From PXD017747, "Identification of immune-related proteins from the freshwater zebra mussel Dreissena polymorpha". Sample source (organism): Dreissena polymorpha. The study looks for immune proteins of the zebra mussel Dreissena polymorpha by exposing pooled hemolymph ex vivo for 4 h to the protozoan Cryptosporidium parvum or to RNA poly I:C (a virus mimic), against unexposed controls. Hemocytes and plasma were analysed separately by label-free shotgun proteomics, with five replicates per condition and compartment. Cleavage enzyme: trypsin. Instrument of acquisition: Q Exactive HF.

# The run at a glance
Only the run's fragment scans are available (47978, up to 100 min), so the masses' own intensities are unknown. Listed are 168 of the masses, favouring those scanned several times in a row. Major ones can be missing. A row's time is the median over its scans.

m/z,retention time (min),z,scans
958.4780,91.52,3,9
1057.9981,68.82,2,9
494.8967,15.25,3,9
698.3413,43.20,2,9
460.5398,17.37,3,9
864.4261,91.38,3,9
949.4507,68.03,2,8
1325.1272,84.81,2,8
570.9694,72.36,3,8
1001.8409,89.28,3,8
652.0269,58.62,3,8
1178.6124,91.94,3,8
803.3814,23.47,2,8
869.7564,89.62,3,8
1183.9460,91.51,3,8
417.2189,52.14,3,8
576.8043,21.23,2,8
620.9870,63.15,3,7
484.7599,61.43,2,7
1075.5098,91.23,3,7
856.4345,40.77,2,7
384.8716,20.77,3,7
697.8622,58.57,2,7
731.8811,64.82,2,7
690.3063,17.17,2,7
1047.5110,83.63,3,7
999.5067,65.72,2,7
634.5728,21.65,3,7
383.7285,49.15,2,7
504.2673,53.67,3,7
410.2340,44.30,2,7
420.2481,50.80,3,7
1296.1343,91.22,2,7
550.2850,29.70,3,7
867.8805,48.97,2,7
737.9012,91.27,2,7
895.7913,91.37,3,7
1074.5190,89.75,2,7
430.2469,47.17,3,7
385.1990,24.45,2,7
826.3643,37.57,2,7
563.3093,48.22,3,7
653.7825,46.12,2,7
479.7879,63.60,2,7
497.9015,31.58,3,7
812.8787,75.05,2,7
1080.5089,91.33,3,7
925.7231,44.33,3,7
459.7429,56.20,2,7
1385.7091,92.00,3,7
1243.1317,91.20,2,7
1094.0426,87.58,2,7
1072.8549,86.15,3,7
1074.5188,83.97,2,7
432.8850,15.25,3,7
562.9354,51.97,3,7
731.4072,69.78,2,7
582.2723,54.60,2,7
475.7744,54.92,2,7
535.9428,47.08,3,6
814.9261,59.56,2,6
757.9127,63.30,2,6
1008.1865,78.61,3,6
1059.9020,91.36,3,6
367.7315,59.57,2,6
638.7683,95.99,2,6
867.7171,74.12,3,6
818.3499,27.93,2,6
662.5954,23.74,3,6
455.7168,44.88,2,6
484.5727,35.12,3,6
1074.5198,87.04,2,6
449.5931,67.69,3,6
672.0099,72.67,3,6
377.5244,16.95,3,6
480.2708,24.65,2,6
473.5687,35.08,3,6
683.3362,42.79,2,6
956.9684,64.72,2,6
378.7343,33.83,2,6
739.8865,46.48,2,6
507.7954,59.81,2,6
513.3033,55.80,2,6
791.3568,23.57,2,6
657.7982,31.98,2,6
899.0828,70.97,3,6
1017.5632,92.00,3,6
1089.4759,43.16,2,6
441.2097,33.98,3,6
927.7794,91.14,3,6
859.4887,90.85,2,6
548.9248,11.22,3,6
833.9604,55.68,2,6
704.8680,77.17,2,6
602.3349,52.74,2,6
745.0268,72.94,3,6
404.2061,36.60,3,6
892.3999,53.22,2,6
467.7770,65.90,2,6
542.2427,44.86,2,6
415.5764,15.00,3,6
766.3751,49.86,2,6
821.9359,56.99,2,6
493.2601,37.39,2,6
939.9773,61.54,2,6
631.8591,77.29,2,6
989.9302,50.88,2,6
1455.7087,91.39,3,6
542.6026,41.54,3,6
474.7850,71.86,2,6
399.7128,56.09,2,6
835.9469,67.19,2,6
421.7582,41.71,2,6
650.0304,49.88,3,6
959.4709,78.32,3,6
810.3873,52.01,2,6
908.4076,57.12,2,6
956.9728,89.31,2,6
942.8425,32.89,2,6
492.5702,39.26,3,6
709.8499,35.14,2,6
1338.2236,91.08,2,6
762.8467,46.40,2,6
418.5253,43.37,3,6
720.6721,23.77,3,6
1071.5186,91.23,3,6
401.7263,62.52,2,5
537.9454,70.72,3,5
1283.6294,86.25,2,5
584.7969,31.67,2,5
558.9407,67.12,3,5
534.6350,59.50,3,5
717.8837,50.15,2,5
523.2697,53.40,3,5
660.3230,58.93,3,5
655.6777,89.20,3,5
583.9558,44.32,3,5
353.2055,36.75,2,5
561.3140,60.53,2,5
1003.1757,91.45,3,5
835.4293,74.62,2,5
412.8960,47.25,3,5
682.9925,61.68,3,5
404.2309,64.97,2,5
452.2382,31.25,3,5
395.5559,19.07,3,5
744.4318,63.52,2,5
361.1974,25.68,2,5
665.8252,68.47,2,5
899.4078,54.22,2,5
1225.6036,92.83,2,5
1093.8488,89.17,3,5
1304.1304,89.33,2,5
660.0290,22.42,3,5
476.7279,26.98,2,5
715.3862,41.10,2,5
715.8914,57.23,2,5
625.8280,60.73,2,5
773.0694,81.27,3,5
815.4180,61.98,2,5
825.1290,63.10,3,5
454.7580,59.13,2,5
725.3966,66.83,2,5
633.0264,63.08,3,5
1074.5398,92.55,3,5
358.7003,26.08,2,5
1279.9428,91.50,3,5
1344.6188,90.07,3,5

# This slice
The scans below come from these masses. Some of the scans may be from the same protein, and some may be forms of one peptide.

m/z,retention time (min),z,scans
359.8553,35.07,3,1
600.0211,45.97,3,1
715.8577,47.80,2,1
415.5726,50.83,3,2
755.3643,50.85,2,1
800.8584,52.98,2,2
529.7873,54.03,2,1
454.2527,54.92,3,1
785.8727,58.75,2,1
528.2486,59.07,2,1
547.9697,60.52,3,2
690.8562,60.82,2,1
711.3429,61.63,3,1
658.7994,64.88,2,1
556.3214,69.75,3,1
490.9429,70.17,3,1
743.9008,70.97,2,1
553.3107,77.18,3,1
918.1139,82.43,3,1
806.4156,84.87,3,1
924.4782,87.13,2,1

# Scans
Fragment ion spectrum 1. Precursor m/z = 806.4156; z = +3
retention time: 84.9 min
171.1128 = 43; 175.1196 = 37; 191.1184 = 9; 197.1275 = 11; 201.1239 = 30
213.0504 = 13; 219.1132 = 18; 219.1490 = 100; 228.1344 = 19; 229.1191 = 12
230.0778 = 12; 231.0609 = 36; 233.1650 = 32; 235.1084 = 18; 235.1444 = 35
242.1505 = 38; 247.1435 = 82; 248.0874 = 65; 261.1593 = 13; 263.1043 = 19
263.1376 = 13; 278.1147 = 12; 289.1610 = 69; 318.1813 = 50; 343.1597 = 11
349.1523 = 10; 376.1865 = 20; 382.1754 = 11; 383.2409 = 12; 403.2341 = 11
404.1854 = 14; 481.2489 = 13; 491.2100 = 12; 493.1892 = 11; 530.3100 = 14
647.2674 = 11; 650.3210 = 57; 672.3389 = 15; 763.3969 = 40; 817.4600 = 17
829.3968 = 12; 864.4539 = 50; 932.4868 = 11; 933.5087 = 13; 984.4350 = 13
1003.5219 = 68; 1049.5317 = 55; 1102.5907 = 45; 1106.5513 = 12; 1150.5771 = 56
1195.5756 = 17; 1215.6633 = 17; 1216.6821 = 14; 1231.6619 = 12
Plausible peptides:
1. AVAFLASDAASYVTGQTLFVDGGR isolated at M+1	probable
Labelled peaks: 171.1128 b2, 175.1196 y1, 230.0778 int DGG, 242.1505 b3, 289.1610 y3, 318.1813 int VAF, 403.2341 int AFLA, 404.1854 y4, 650.3210 y6, 763.3969 y7, 864.4539 y8, 1049.5317 y10, 1150.5771 y11

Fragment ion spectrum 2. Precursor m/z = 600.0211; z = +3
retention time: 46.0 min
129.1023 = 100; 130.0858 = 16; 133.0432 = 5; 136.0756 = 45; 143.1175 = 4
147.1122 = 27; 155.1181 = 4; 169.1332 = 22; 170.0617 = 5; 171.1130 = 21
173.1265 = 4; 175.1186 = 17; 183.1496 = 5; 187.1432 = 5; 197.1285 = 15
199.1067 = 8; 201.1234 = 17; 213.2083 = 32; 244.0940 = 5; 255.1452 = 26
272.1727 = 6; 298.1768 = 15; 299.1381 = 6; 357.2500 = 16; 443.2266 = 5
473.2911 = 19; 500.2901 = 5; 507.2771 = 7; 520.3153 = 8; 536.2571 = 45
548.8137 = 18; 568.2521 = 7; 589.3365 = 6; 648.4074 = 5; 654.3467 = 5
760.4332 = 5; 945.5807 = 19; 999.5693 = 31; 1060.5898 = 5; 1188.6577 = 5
Plausible peptides:
1. KAPVTLQDPTVKYPLK	probable
Labelled peaks: 129.1023 y1-18, 130.0858 y1-17, 136.0756 imm(Y), 147.1122 y1, 298.1768 int PVT, 357.2500 y3, 473.2911 y8(2+), 520.3153 y4, 589.3365 int PTVKY, 648.4074 y5, 654.3467 int PVTLQD, 945.5807 y8, 1060.5898 y9, 1188.6577 y10

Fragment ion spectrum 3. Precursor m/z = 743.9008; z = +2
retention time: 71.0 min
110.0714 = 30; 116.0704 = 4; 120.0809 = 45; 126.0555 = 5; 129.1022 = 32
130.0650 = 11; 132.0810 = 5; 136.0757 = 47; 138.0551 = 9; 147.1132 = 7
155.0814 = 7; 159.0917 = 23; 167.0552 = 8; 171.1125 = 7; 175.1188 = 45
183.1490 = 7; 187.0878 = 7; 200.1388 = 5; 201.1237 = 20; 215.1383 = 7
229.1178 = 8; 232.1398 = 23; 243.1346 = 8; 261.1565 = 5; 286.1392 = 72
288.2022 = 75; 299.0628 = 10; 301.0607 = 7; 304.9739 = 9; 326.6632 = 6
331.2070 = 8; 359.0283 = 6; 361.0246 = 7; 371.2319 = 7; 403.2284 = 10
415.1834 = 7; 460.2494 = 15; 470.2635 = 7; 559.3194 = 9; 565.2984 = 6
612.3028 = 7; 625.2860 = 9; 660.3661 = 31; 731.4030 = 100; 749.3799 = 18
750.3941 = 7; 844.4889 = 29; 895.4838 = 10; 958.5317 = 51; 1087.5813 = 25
Plausible peptides:
1. LGDLENIATVEVGR isolated at M+1	secure
Labelled peaks: 171.1125 b2, 175.1188 y1, 201.1237 int TV, 215.1383 int LE-28, 229.1178 int DL, 232.1398 y2, 243.1346 int LE, 286.1392 b3, 331.2070 y3, 415.1834 int GDLE, 460.2494 y4, 470.2635 int LENI, 559.3194 y5, 625.2860 b6-17, 660.3661 y6, 731.4030 y7, 844.4889 y8, 958.5317 y9, 1087.5813 y10

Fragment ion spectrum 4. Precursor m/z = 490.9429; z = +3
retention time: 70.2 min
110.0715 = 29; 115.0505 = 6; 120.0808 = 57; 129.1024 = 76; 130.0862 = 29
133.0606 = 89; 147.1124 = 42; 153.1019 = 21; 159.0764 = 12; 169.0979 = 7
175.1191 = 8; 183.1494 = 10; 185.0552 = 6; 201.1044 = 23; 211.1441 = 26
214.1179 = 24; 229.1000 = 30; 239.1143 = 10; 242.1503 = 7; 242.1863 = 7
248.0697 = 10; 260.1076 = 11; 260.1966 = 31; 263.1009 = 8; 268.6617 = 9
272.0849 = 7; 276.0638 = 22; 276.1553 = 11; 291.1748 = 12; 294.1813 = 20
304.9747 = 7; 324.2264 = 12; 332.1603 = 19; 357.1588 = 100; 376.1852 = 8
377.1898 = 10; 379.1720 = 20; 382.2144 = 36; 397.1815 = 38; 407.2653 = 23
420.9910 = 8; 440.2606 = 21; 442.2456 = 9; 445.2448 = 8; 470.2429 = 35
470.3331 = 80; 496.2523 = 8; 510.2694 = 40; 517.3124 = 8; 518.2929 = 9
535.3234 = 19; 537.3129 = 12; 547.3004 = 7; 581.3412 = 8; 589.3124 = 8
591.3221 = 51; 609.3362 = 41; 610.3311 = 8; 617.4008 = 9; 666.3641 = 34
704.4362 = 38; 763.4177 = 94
Plausible peptides:
1. GTHTLVVPMQLFK	secure
Labelled peaks: 110.0715 imm(H), 120.0808 imm(F), 129.1024 y1-18, 130.0862 y1-17, 147.1124 y1, 159.0764 b2, 201.1044 int PM-28, 229.1000 int PM, 239.1143 int TH, 242.1503 int QL, 260.1076 int MQ, 294.1813 y2, 357.1588 int PMQ, 379.1720 b4-18, 382.2144 y6(2+), 397.1815 b4, 407.2653 y3, 470.2429 int PMQL, 510.2694 b5, 517.3124 y4-18, 518.2929 y4-17, 535.3234 y4, 581.3412 a6, 591.3221 b6-18, 609.3362 b6, 666.3641 y5, 763.4177 y6

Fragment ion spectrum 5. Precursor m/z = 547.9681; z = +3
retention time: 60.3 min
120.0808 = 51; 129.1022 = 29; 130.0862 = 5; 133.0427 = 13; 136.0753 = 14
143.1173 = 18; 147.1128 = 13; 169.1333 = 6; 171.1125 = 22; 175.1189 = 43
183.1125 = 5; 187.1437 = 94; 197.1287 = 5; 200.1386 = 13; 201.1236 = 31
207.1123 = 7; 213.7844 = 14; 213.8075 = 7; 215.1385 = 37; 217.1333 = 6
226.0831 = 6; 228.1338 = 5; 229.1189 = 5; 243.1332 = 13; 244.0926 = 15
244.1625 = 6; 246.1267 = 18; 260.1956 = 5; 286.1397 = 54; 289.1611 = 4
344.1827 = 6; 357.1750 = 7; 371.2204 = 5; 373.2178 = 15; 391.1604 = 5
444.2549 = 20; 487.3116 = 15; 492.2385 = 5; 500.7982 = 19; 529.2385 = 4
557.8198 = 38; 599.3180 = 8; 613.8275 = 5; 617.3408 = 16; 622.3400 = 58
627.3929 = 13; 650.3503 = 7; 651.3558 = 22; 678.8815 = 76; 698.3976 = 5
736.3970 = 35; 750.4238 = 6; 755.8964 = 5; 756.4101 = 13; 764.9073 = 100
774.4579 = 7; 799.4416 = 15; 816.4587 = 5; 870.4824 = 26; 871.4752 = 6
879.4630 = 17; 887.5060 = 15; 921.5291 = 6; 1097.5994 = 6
Plausible peptides:
1. LGDLENIATVEVGRR	secure
Labelled peaks: 143.1173 a2, 171.1125 b2, 175.1189 y1, 183.1125 int TV-18, 200.1386 int NI-28, 201.1236 int TV, 215.1385 int LE-28, 226.0831 int EN-18, 228.1338 int NI, 229.1189 int DL, 243.1332 int LE, 244.0926 int EN, 286.1397 b3, 357.1750 int LEN, 444.2549 y8(2+), 487.3116 y4, 500.7982 y9(2+), 557.8198 y10(2+), 613.8275 y11-17(2+), 622.3400 y11(2+), 678.8815 y12(2+), 698.3976 y6-17, 736.3970 y13(2+), 755.8964 y14-18(2+), 764.9073 y14(2+), 799.4416 y7-17, 870.4824 y8-17, 887.5060 y8, 1097.5994 y10-17

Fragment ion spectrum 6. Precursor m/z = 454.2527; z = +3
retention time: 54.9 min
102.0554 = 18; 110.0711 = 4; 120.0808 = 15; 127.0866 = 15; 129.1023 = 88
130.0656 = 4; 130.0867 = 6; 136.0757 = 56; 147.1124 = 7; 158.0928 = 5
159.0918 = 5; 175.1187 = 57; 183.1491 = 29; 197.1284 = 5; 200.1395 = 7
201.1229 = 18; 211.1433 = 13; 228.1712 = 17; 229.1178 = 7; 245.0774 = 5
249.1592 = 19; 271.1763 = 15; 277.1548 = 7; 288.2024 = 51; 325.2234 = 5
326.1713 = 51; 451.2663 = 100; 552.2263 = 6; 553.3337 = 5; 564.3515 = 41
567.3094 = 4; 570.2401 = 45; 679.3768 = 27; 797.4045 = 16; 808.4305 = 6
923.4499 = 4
Plausible peptides:
1. KVPLDEDLYIR	secure
Labelled peaks: 102.0554 imm(E), 136.0757 imm(Y), 158.0928 y1-17, 175.1187 y1, 197.1284 int VP, 201.1229 int LD-28, 211.1433 b2-17, 228.1712 b2, 229.1178 int LD, 245.0774 int DE, 249.1592 int LY-28, 271.1763 y2-17, 277.1548 int LY, 288.2024 y2, 325.2234 b3, 326.1713 int PLD, 451.2663 y3, 553.3337 b5, 564.3515 y4, 570.2401 int PLDED, 679.3768 y5, 797.4045 b7, 923.4499 y7

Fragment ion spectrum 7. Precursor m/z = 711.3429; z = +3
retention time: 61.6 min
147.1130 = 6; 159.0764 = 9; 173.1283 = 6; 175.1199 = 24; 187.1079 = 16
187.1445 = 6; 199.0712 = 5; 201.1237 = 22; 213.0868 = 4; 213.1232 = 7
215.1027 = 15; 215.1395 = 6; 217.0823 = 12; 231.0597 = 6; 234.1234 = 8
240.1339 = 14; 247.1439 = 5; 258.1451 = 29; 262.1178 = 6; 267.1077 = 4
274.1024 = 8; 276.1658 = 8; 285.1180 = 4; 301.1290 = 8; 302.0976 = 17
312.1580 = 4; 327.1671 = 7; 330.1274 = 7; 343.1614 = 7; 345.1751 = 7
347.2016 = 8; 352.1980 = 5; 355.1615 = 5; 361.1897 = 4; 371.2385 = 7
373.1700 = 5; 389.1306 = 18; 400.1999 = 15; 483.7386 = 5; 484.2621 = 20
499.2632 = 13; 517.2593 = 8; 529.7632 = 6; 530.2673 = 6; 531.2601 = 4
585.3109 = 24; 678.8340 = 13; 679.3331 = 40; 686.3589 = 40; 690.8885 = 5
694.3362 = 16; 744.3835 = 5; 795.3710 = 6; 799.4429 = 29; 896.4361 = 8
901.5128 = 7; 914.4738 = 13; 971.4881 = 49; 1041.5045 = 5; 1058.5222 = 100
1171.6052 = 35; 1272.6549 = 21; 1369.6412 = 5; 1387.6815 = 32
Plausible peptides:
1. SGLSADDVDTLSGDITTHATR	secure
Labelled peaks: 159.0764 int SA, 173.1283 int LS-28, 175.1199 y1, 187.1079 int DV-28, 187.1445 int TL-28, 199.0712 int DT-18, 201.1237 int LS, 215.1027 int DV, 215.1395 int TL, 217.0823 int DT, 231.0597 int DD, 234.1234 y4-17(2+), 240.1339 b3-18, 258.1451 b3, 274.1024 int SAD, 276.1658 y2, 302.0976 int ADD, 327.1671 b4-18, 330.1274 int DDV, 345.1751 b4, 347.2016 y3, 373.1700 int LSGD, 389.1306 int SADD, 484.2621 y4, 529.7632 y10(2+), 530.2673 y10(2+) isotope, 585.3109 y5, 686.3589 y6, 694.3362 y13(2+), 799.4429 y7, 914.4738 y8, 971.4881 y9, 1041.5045 y10-17, 1058.5222 y10, 1171.6052 y11, 1272.6549 y12, 1387.6815 y13

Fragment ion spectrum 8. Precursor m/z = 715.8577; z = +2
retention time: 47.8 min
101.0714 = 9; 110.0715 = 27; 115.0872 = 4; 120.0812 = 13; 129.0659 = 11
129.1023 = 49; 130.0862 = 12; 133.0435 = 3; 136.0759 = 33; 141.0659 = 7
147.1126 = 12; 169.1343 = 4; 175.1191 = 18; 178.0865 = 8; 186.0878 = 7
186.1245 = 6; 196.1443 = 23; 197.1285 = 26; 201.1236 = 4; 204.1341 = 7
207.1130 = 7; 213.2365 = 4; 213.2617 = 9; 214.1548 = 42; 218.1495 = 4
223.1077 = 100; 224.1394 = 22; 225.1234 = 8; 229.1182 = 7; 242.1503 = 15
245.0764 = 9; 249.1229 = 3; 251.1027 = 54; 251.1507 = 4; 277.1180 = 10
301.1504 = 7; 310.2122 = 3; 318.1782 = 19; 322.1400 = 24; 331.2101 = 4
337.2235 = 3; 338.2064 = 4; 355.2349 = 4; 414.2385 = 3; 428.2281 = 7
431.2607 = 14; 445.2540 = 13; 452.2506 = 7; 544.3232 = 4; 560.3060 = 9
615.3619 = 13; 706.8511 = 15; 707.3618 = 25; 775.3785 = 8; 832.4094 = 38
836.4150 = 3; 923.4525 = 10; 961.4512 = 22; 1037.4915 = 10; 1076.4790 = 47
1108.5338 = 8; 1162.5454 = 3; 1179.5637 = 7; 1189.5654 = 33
Plausible peptides:
1. QLIDEGC(cam)AVNGVR	secure
Labelled peaks: 101.0714 a1, 133.0435 imm(C(cam)), 175.1191 y1, 214.1548 a2, 224.1394 b2-18, 225.1234 b2-17, 242.1503 b2, 331.2101 y3, 337.2235 b3-18, 338.2064 b3-17, 355.2349 b3, 428.2281 y4-17, 445.2540 y4, 452.2506 b4-18, 544.3232 y5, 615.3619 y6, 706.8511 prec-18(2+), 832.4094 y8, 961.4512 y9, 1076.4790 y10, 1189.5654 y11

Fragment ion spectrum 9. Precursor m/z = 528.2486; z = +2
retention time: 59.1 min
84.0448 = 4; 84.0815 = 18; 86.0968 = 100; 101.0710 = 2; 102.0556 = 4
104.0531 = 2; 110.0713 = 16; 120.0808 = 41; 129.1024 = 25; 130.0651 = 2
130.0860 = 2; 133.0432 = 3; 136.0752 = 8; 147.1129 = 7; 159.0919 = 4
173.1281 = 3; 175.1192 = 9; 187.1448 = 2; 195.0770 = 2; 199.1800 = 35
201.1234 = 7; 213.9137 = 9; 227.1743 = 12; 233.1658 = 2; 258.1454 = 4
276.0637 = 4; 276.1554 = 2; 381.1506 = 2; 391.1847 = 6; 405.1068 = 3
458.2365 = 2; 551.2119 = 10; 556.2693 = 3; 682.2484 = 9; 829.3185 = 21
Plausible peptides:
1. ILFMC(cam)DEK	secure
Labelled peaks: 84.0448 imm(E-18), 84.0815 imm(K-17), 86.0968 imm(L/I), 102.0556 imm(E), 104.0531 imm(M), 120.0808 imm(F), 129.1024 y1-18, 130.0860 y1-17, 133.0432 imm(C(cam)), 147.1129 y1, 199.1800 a2, 227.1743 b2, 258.1454 y2-18, 276.0637 int C(cam)D, 276.1554 y2, 391.1847 y3, 405.1068 int C(cam)DE, 551.2119 y4, 682.2484 y5, 829.3185 y6

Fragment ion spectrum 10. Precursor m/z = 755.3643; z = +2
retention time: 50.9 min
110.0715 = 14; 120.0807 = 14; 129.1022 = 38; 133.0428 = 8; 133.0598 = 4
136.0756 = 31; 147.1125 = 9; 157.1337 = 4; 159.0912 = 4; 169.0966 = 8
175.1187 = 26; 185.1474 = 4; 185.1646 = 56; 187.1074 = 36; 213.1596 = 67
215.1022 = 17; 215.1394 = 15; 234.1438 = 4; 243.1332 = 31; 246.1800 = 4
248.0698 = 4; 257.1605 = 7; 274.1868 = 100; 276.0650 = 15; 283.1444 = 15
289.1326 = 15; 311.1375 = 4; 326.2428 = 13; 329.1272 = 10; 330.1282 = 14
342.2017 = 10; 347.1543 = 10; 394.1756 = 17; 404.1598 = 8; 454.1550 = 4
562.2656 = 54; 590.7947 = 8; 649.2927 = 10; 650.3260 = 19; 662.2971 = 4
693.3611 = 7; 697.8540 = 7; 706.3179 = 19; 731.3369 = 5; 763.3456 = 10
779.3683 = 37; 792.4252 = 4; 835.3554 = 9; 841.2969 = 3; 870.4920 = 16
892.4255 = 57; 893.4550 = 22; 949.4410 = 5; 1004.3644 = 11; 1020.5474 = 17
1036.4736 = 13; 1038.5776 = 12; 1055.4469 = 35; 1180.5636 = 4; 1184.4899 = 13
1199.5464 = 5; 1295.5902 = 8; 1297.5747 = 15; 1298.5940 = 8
Plausible peptides:
1. LVLEYGEGSPAC(cam)SK	secure
Labelled peaks: 129.1022 y1-18, 133.0428 imm(C(cam)), 136.0756 imm(Y), 147.1125 y1, 185.1646 a2, 213.1596 b2, 234.1438 y2, 326.2428 b3, 329.1272 int PAC(cam), 342.2017 int VLE, 394.1756 y3, 562.2656 y5, 649.2927 y6, 706.3179 y7, 835.3554 y8, 1055.4469 y10, 1184.4899 y11, 1297.5747 y12
Likely also present: DVDC(cam)KIENFDVR (2+), giving 175.1187 y1, 215.1022 b2, 274.1868 y2, 330.1282 b3, 650.3260 y5, 731.3369 b6, 779.3683 y6, 1020.5474 y8

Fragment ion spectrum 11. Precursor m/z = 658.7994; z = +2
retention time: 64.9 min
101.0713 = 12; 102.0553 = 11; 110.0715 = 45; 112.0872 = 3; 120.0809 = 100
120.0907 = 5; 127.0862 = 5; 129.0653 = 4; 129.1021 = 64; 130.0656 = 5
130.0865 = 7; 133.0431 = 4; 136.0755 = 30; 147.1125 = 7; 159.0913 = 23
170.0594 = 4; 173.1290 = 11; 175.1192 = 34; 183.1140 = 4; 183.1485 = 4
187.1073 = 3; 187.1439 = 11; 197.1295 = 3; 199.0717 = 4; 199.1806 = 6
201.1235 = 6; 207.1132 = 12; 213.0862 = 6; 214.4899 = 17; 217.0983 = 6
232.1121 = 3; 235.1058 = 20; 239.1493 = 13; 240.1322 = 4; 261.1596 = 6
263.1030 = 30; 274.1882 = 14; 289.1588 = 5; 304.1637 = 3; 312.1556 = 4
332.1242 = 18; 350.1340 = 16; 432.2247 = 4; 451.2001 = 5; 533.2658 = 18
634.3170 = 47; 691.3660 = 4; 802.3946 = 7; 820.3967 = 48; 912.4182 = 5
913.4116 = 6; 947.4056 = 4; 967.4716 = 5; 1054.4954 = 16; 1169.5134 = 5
Plausible peptides:
1. FDSFWTTQER	secure
Labelled peaks: 101.0713 imm(Q), 102.0553 imm(E), 112.0872 imm(R-17), 120.0809 imm(F), 159.0913 imm(W), 175.1192 y1, 235.1058 a2, 263.1030 b2, 304.1637 y2, 332.1242 b3-18, 350.1340 b3, 432.2247 y3, 533.2658 y4, 634.3170 y5, 802.3946 y6-18, 820.3967 y6, 967.4716 y7, 1054.4954 y8, 1169.5134 y9

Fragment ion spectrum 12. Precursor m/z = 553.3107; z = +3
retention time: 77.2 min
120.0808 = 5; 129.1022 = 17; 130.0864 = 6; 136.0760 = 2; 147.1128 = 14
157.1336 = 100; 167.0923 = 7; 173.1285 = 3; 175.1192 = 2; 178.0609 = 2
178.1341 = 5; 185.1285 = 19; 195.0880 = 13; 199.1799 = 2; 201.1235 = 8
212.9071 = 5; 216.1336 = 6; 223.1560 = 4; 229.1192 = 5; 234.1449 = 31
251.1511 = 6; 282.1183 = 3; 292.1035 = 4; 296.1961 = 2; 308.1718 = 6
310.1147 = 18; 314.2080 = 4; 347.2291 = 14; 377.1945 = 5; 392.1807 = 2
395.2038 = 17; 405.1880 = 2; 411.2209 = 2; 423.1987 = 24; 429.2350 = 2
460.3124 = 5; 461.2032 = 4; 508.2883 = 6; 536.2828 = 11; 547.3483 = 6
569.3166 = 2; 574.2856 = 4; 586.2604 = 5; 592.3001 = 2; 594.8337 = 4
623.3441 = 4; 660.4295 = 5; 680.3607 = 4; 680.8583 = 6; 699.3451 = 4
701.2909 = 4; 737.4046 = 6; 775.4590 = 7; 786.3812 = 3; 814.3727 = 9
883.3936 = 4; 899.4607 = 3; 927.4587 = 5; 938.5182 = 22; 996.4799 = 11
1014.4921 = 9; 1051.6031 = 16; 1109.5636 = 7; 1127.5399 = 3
Plausible peptides:
1. AIIDGHLYDLSLLSK	secure
Labelled peaks: 129.1022 y1-18, 130.0864 y1-17, 136.0760 imm(Y), 147.1128 y1, 157.1336 a2, 167.0923 int GH-28, 173.1285 int LS-28, 185.1285 b2, 195.0880 int GH, 201.1235 int LS, 216.1336 y2-18, 223.1560 int HL-28, 229.1192 int ID, 234.1449 y2, 251.1511 int HL, 296.1961 int LSL-18, 308.1718 int GHL, 310.1147 int DGH, 314.2080 int LSL, 347.2291 y3, 392.1807 int LYD, 423.1987 int IDGH, 429.2350 int DLSL, 460.3124 y4, 547.3483 y5, 594.8337 y10(2+), 623.3441 y11(2+), 660.4295 y6, 680.8583 y12(2+), 737.4046 y13(2+), 775.4590 y7, 938.5182 y8, 1051.6031 y9

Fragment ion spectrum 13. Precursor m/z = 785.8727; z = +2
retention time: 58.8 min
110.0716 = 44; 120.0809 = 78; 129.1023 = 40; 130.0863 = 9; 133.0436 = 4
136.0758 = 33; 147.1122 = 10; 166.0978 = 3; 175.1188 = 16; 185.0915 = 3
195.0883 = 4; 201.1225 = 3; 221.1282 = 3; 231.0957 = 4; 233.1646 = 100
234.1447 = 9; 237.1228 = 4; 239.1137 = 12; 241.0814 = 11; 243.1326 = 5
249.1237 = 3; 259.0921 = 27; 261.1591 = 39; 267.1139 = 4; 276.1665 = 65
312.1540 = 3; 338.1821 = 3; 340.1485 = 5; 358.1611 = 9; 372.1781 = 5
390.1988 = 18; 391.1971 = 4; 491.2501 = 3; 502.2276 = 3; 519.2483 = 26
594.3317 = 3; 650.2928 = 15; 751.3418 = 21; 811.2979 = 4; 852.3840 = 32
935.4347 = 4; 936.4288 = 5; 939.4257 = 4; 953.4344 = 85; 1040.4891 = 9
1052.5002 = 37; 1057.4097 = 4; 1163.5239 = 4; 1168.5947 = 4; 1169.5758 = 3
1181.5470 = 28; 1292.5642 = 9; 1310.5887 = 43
Plausible peptides:
1. FIEEVTTTMQDTR	secure
Labelled peaks: 120.0809 imm(F), 175.1188 y1, 201.1225 int VT, 231.0957 int EE-28, 233.1646 a2, 241.0814 int EE-18, 243.1326 int IE, 259.0921 int EE, 261.1591 b2, 276.1665 y2, 340.1485 int EEV-18, 358.1611 int EEV, 372.1781 int IEE, 390.1988 b3, 391.1971 y3, 491.2501 a4, 502.2276 y4-17, 519.2483 b4, 650.2928 y5, 751.3418 y6, 852.3840 y7, 935.4347 y8-18, 953.4344 y8, 1052.5002 b9, 1163.5239 b10-17, 1181.5470 y10, 1292.5642 y11-18, 1310.5887 y11

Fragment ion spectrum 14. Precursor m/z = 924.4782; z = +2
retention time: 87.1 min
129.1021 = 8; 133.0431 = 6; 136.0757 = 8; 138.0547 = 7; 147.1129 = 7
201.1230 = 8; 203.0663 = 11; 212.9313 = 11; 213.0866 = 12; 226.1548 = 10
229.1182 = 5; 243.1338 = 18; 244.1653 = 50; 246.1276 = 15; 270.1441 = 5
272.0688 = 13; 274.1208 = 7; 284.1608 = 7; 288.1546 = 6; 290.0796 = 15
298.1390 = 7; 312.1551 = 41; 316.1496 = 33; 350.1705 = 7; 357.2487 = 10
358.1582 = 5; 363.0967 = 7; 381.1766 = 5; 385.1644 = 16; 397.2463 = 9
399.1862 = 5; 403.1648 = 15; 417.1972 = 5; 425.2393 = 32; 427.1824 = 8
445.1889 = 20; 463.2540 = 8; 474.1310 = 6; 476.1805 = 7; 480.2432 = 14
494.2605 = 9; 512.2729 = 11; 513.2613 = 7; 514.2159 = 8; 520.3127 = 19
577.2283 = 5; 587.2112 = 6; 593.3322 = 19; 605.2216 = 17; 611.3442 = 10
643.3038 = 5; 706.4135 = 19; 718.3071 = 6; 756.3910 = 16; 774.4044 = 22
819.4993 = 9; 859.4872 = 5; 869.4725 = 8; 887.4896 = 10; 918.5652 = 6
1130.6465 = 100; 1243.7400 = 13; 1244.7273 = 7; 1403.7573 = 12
Plausible peptides:
1. SDIEC(cam)LPDVISVYLPK	secure
Labelled peaks: 129.1021 y1-18, 133.0431 imm(C(cam)), 136.0757 imm(Y), 147.1129 y1, 201.1230 int IS, 203.0663 b2, 213.0866 int PD, 226.1548 y2-18, 229.1182 int DI, 243.1338 int IE, 244.1653 y2, 246.1276 int C(cam)L-28, 272.0688 int EC(cam)-18, 274.1208 int C(cam)L, 288.1546 a3, 290.0796 int EC(cam), 298.1390 b3-18, 312.1551 int PDV, 316.1496 b3, 350.1705 int SVY, 357.2487 y3, 358.1582 int DIE, 403.1648 int IEC(cam), 417.1972 a4, 425.2393 int LPDV, 427.1824 b4-18, 445.1889 b4, 463.2540 int ISVY, 512.2729 int PDVIS, 520.3127 y4, 577.2283 a5, 587.2112 b5-18, 605.2216 b5, 706.4135 y6, 718.3071 b6, 819.4993 y7, 918.5652 y8, 1130.6465 y10, 1243.7400 y11, 1403.7573 y12

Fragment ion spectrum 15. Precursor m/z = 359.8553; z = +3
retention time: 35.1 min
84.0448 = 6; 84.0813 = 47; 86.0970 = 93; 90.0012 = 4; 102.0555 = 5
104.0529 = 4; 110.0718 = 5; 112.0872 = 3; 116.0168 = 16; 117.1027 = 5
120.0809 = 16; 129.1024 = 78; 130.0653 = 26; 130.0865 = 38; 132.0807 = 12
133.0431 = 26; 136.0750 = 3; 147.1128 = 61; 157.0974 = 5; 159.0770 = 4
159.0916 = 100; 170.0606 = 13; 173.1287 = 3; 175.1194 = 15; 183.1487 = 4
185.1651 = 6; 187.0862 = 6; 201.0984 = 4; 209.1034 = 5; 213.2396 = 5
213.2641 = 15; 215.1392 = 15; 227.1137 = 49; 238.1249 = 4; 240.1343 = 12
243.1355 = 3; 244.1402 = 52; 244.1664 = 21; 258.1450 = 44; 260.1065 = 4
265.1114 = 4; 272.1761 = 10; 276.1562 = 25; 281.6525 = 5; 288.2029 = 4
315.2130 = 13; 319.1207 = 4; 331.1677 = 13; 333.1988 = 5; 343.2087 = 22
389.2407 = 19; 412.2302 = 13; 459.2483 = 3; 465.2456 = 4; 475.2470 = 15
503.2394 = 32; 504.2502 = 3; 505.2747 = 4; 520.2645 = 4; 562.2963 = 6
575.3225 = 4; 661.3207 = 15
Plausible peptides:
1. SRVC(cam)WLEK	probable
Labelled peaks: 84.0448 imm(E-18), 84.0813 imm(K-17), 86.0970 imm(L/I), 102.0555 imm(E), 112.0872 imm(R-17), 129.1024 y1-18, 130.0865 y1-17, 133.0431 imm(C(cam)), 147.1128 y1, 159.0916 imm(W), 215.1392 int LE-28, 227.1137 b2-17, 243.1355 int LE, 244.1402 b2, 258.1450 y2-18, 260.1065 int VC(cam), 276.1562 y2, 315.2130 a3, 343.2087 b3, 389.2407 y3, 475.2470 a4, 503.2394 b4, 575.3225 y4

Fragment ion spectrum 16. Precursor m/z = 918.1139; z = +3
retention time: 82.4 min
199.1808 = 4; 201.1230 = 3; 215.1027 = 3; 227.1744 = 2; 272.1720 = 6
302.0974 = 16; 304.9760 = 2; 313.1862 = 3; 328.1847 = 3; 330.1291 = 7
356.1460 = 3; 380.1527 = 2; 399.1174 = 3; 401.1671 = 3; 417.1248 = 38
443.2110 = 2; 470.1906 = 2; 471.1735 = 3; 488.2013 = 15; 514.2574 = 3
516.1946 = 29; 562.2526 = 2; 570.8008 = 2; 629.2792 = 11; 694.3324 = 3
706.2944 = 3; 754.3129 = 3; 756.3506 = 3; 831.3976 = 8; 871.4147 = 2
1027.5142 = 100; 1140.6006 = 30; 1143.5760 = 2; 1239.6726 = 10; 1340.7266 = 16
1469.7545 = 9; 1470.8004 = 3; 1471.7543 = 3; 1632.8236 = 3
Plausible peptides:
1. DADDVIIFGSSYETVIPVHC(cam)VYPR	secure
Labelled peaks: 199.1808 int II-28, 201.1230 int TV, 215.1027 int DV, 227.1744 int II, 272.1720 y2, 302.0974 b3, 328.1847 int DVI, 330.1291 int DDV, 399.1174 b4-18, 401.1671 int ADDV, 417.1248 b4, 443.2110 int DDVI, 488.2013 a5, 514.2574 y8(2+), 516.1946 b5, 570.8008 y9(2+), 629.2792 b6, 694.3324 y5, 756.3506 int PVHC(cam)VY, 831.3976 y6, 871.4147 b8-18, 1027.5142 y8, 1140.6006 y9, 1239.6726 y10, 1340.7266 y11, 1469.7545 y12, 1632.8236 y13

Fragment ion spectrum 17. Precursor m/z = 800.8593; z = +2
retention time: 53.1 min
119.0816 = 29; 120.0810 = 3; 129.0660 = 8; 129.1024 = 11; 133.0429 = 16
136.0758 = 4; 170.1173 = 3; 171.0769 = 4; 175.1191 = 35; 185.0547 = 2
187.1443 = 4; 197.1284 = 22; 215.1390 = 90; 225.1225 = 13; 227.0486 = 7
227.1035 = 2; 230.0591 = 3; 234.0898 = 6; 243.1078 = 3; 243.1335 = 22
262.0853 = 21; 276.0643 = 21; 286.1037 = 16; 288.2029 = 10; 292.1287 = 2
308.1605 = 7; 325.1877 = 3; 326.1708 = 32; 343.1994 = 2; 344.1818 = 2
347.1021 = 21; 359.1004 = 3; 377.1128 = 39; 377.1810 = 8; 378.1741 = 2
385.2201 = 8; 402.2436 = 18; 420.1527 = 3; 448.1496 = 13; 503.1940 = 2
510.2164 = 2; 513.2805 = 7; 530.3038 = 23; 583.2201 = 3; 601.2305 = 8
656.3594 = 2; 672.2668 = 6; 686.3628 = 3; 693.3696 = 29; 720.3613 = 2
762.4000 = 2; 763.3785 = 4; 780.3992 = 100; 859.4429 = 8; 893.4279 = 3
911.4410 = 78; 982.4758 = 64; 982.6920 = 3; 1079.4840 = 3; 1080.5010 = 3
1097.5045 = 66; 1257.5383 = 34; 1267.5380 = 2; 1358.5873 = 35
Plausible peptides:
1. EITC(cam)DAMSYQNIR	secure
Labelled peaks: 133.0429 imm(C(cam)), 136.0758 imm(Y), 175.1191 y1, 215.1390 a2, 225.1225 b2-18, 234.0898 int TC(cam)-28, 243.1078 int QN, 243.1335 b2, 262.0853 int TC(cam), 276.0643 int C(cam)D, 288.2029 y2, 292.1287 int YQ, 326.1708 b3-18, 344.1818 b3, 347.1021 int C(cam)DA, 359.1004 int TC(cam)D-18, 377.1128 int TC(cam)D, 385.2201 y3-17, 402.2436 y3, 448.1496 int TC(cam)DA, 513.2805 y4-17, 530.3038 y4, 601.2305 b5-18, 672.2668 b6-18, 693.3696 y5, 763.3785 y6-17, 780.3992 y6, 893.4279 y7-18, 911.4410 y7, 982.4758 y8, 1079.4840 y9-18, 1097.5045 y9, 1257.5383 y10, 1358.5873 y11

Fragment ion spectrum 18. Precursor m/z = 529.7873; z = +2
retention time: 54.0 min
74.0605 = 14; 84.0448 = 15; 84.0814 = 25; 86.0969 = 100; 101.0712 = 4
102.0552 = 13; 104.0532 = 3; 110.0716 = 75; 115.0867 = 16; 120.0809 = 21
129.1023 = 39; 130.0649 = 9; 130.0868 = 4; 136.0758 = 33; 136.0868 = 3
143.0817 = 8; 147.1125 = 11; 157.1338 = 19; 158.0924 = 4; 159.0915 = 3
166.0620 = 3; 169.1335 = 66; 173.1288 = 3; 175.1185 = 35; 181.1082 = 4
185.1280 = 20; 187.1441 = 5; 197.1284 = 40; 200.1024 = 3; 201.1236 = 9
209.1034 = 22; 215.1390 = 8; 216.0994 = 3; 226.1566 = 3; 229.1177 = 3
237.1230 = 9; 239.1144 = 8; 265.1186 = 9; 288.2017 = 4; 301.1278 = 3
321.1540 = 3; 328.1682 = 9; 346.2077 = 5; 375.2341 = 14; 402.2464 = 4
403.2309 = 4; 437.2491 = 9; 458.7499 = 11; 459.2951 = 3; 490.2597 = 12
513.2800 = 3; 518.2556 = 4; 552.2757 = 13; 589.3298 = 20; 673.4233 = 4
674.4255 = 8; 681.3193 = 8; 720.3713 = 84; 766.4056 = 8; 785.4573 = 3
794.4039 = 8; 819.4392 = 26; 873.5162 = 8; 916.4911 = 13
Plausible peptides:
1. AAPVMVDLSR	secure
Labelled peaks: 86.0969 imm(L/I), 104.0532 imm(M), 115.0867 a2, 143.0817 b2, 158.0924 y1-17, 175.1185 y1, 328.1682 int PVM, 375.2341 y3, 458.7499 y8(2+), 490.2597 y4, 589.3298 y5, 720.3713 y6, 819.4392 y7, 916.4911 y8

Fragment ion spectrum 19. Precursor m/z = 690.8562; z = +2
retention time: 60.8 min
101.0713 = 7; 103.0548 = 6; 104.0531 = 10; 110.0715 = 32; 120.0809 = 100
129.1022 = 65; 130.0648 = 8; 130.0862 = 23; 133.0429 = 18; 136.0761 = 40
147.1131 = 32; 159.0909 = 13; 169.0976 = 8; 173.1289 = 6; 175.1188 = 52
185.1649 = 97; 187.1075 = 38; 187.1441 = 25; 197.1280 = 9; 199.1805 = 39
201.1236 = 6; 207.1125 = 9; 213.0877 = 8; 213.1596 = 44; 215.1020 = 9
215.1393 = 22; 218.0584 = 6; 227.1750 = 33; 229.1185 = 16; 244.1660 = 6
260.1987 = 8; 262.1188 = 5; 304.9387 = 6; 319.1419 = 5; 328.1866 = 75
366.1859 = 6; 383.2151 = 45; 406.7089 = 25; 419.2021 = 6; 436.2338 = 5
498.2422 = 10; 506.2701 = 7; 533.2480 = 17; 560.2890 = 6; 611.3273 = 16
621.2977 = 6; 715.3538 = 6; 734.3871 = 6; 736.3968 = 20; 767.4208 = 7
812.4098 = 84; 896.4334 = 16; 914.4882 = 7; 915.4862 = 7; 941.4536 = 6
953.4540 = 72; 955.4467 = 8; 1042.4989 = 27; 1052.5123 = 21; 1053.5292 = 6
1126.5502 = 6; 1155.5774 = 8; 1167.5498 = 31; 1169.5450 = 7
Plausible peptides:
1. VLDVGC(cam)GTGNFIK isolated at M+1	secure
Labelled peaks: 120.0809 imm(F), 129.1022 y1-18, 130.0862 y1-17, 133.0429 imm(C(cam)), 147.1131 y1, 185.1649 a2, 213.1596 b2, 260.1987 y2, 319.1419 int GNF, 328.1866 b3, 736.3968 y7, 896.4334 y8, 953.4540 y9, 955.4467 b10-18, 1052.5123 y10, 1167.5498 y11

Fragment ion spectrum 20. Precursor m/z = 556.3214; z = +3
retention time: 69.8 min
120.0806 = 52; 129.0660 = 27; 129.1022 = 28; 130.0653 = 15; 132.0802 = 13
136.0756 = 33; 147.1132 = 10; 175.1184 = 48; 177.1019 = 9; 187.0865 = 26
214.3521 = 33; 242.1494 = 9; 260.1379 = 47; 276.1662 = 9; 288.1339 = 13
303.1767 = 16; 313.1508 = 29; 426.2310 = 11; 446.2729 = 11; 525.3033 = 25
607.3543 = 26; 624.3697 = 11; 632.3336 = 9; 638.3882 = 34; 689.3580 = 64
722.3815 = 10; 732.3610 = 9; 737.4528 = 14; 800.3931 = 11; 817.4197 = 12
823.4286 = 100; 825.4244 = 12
Plausible peptides:
1. IPSGAIVVLQGGEAVTR	secure
Labelled peaks: 175.1184 y1, 242.1494 int GAI, 276.1662 y2, 313.1508 int PSGA, 426.2310 b5, 446.2729 y4, 525.3033 int PSGAIV, 632.3336 y6, 638.3882 b7, 689.3580 y7, 737.4528 b8, 800.3931 y8-17, 817.4197 y8

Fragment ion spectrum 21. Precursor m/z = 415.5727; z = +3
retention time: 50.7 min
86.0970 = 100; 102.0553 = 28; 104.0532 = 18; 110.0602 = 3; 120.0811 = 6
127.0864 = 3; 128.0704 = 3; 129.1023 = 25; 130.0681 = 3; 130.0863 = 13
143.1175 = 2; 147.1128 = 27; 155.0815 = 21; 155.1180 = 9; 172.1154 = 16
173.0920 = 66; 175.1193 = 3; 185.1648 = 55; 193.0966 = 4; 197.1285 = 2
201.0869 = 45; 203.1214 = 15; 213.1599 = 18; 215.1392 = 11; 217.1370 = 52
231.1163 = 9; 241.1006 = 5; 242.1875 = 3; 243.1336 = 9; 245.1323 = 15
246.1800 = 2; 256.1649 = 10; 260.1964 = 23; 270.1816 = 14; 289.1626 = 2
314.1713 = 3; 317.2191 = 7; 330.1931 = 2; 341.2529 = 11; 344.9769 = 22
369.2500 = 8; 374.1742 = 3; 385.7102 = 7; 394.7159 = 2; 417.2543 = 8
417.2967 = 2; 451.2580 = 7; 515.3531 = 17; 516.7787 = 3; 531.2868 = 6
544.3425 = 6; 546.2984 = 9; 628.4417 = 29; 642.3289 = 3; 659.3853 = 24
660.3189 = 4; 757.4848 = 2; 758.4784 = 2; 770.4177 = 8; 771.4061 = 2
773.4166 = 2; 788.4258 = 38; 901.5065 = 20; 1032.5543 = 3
Plausible peptides: no confident match

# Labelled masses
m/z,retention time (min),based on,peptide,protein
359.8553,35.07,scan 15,SRVC(cam)WLEK,a variant or close relative of C-type lectin domain-containing protein (A0A9D4CWV8)
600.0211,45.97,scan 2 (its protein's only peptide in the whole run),KAPVTLQDPTVKYPLK,FAD-binding FR-type domain-containing protein (A0A9D4RST1) (rests on one peptide)
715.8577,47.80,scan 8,QLIDEGC(cam)AVNGVR,ZP domain-containing protein (A0A9D4IEJ2)
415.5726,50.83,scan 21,not assigned,-
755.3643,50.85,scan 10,LVLEYGEGSPAC(cam)SK,MRH domain-containing protein (A0A9D4HRB5)
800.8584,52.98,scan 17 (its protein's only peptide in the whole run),EITC(cam)DAMSYQNIR,Uncharacterized protein (A0A9D4FLF5) (rests on one peptide)
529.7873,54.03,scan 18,AAPVMVDLSR,Tyrosine-protein kinase (A0A9D3Y9P6)
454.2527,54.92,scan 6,KVPLDEDLYIR,ZP domain-containing protein (A0A9D4IEJ2)
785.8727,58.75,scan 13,FIEEVTTTMQDTR,C1q domain-containing protein (A0A9D4IUK5)
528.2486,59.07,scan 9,ILFMC(cam)DEK,MRH domain-containing protein (A0A9D4HRB5)
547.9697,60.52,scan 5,LGDLENIATVEVGRR,C1q domain-containing protein (A0A9D4IUK5)
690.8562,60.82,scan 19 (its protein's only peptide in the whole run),VLDVGC(cam)GTGNFIK isolated at M+1,Methyltransferase domain-containing protein (A0A9D4QN96) (rests on one peptide)
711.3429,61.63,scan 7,SGLSADDVDTLSGDITTHATR,Uncharacterized protein (A0A9D4FAA5)
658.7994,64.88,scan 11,FDSFWTTQER,C1q domain-containing protein (A0A9D4IUK5)
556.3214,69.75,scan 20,IPSGAIVVLQGGEAVTR,Xaa-Pro dipeptidase (A0A9D4IG83)
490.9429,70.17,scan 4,GTHTLVVPMQLFK,Xaa-Pro dipeptidase (A0A9D4IG83)
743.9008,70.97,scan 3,LGDLENIATVEVGR isolated at M+1,C1q domain-containing protein (A0A9D4IUK5)
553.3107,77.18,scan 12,AIIDGHLYDLSLLSK,MRH domain-containing protein (A0A9D4HRB5)
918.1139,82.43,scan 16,DADDVIIFGSSYETVIPVHC(cam)VYPR,ZP domain-containing protein (A0A9D4IEJ2)
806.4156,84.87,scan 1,AVAFLASDAASYVTGQTLFVDGGR isolated at M+1,Uncharacterized protein (A0A9D4FAA5)
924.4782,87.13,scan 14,SDIEC(cam)LPDVISVYLPK,ZP domain-containing protein (A0A9D4IEJ2)

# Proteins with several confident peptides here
- Scans 1 and 7: 2 peptides of Uncharacterized protein (DPMN_146427, A0A9D4FAA5). These scans cover residues 53-73 and 233-256 of its 272 residues.
- Scans 3, 5, 11 and 13: 4 peptides of C1q domain-containing protein (DPMN_162616, A0A9D4IUK5). These scans cover residues 118-132, 151-160 and 280-292 of its 473 residues.
- Scans 4 and 20: 2 peptides of Xaa-Pro dipeptidase (DPMN_175637, A0A9D4IG83). These scans cover residues 13-25 and 41-57 of its 500 residues.
- Scans 6, 8, 14 and 16: 4 peptides of ZP domain-containing protein (DPMN_170391, A0A9D4IEJ2). These scans cover residues 29-44, 108-131, 180-190 and 222-234 of its 351 residues.
- Scans 9, 10 and 12: 3 peptides of MRH domain-containing protein (DPMN_052480, A0A9D4HRB5). These scans cover residues 51-58, 537-551 and 619-632 of its 971 residues.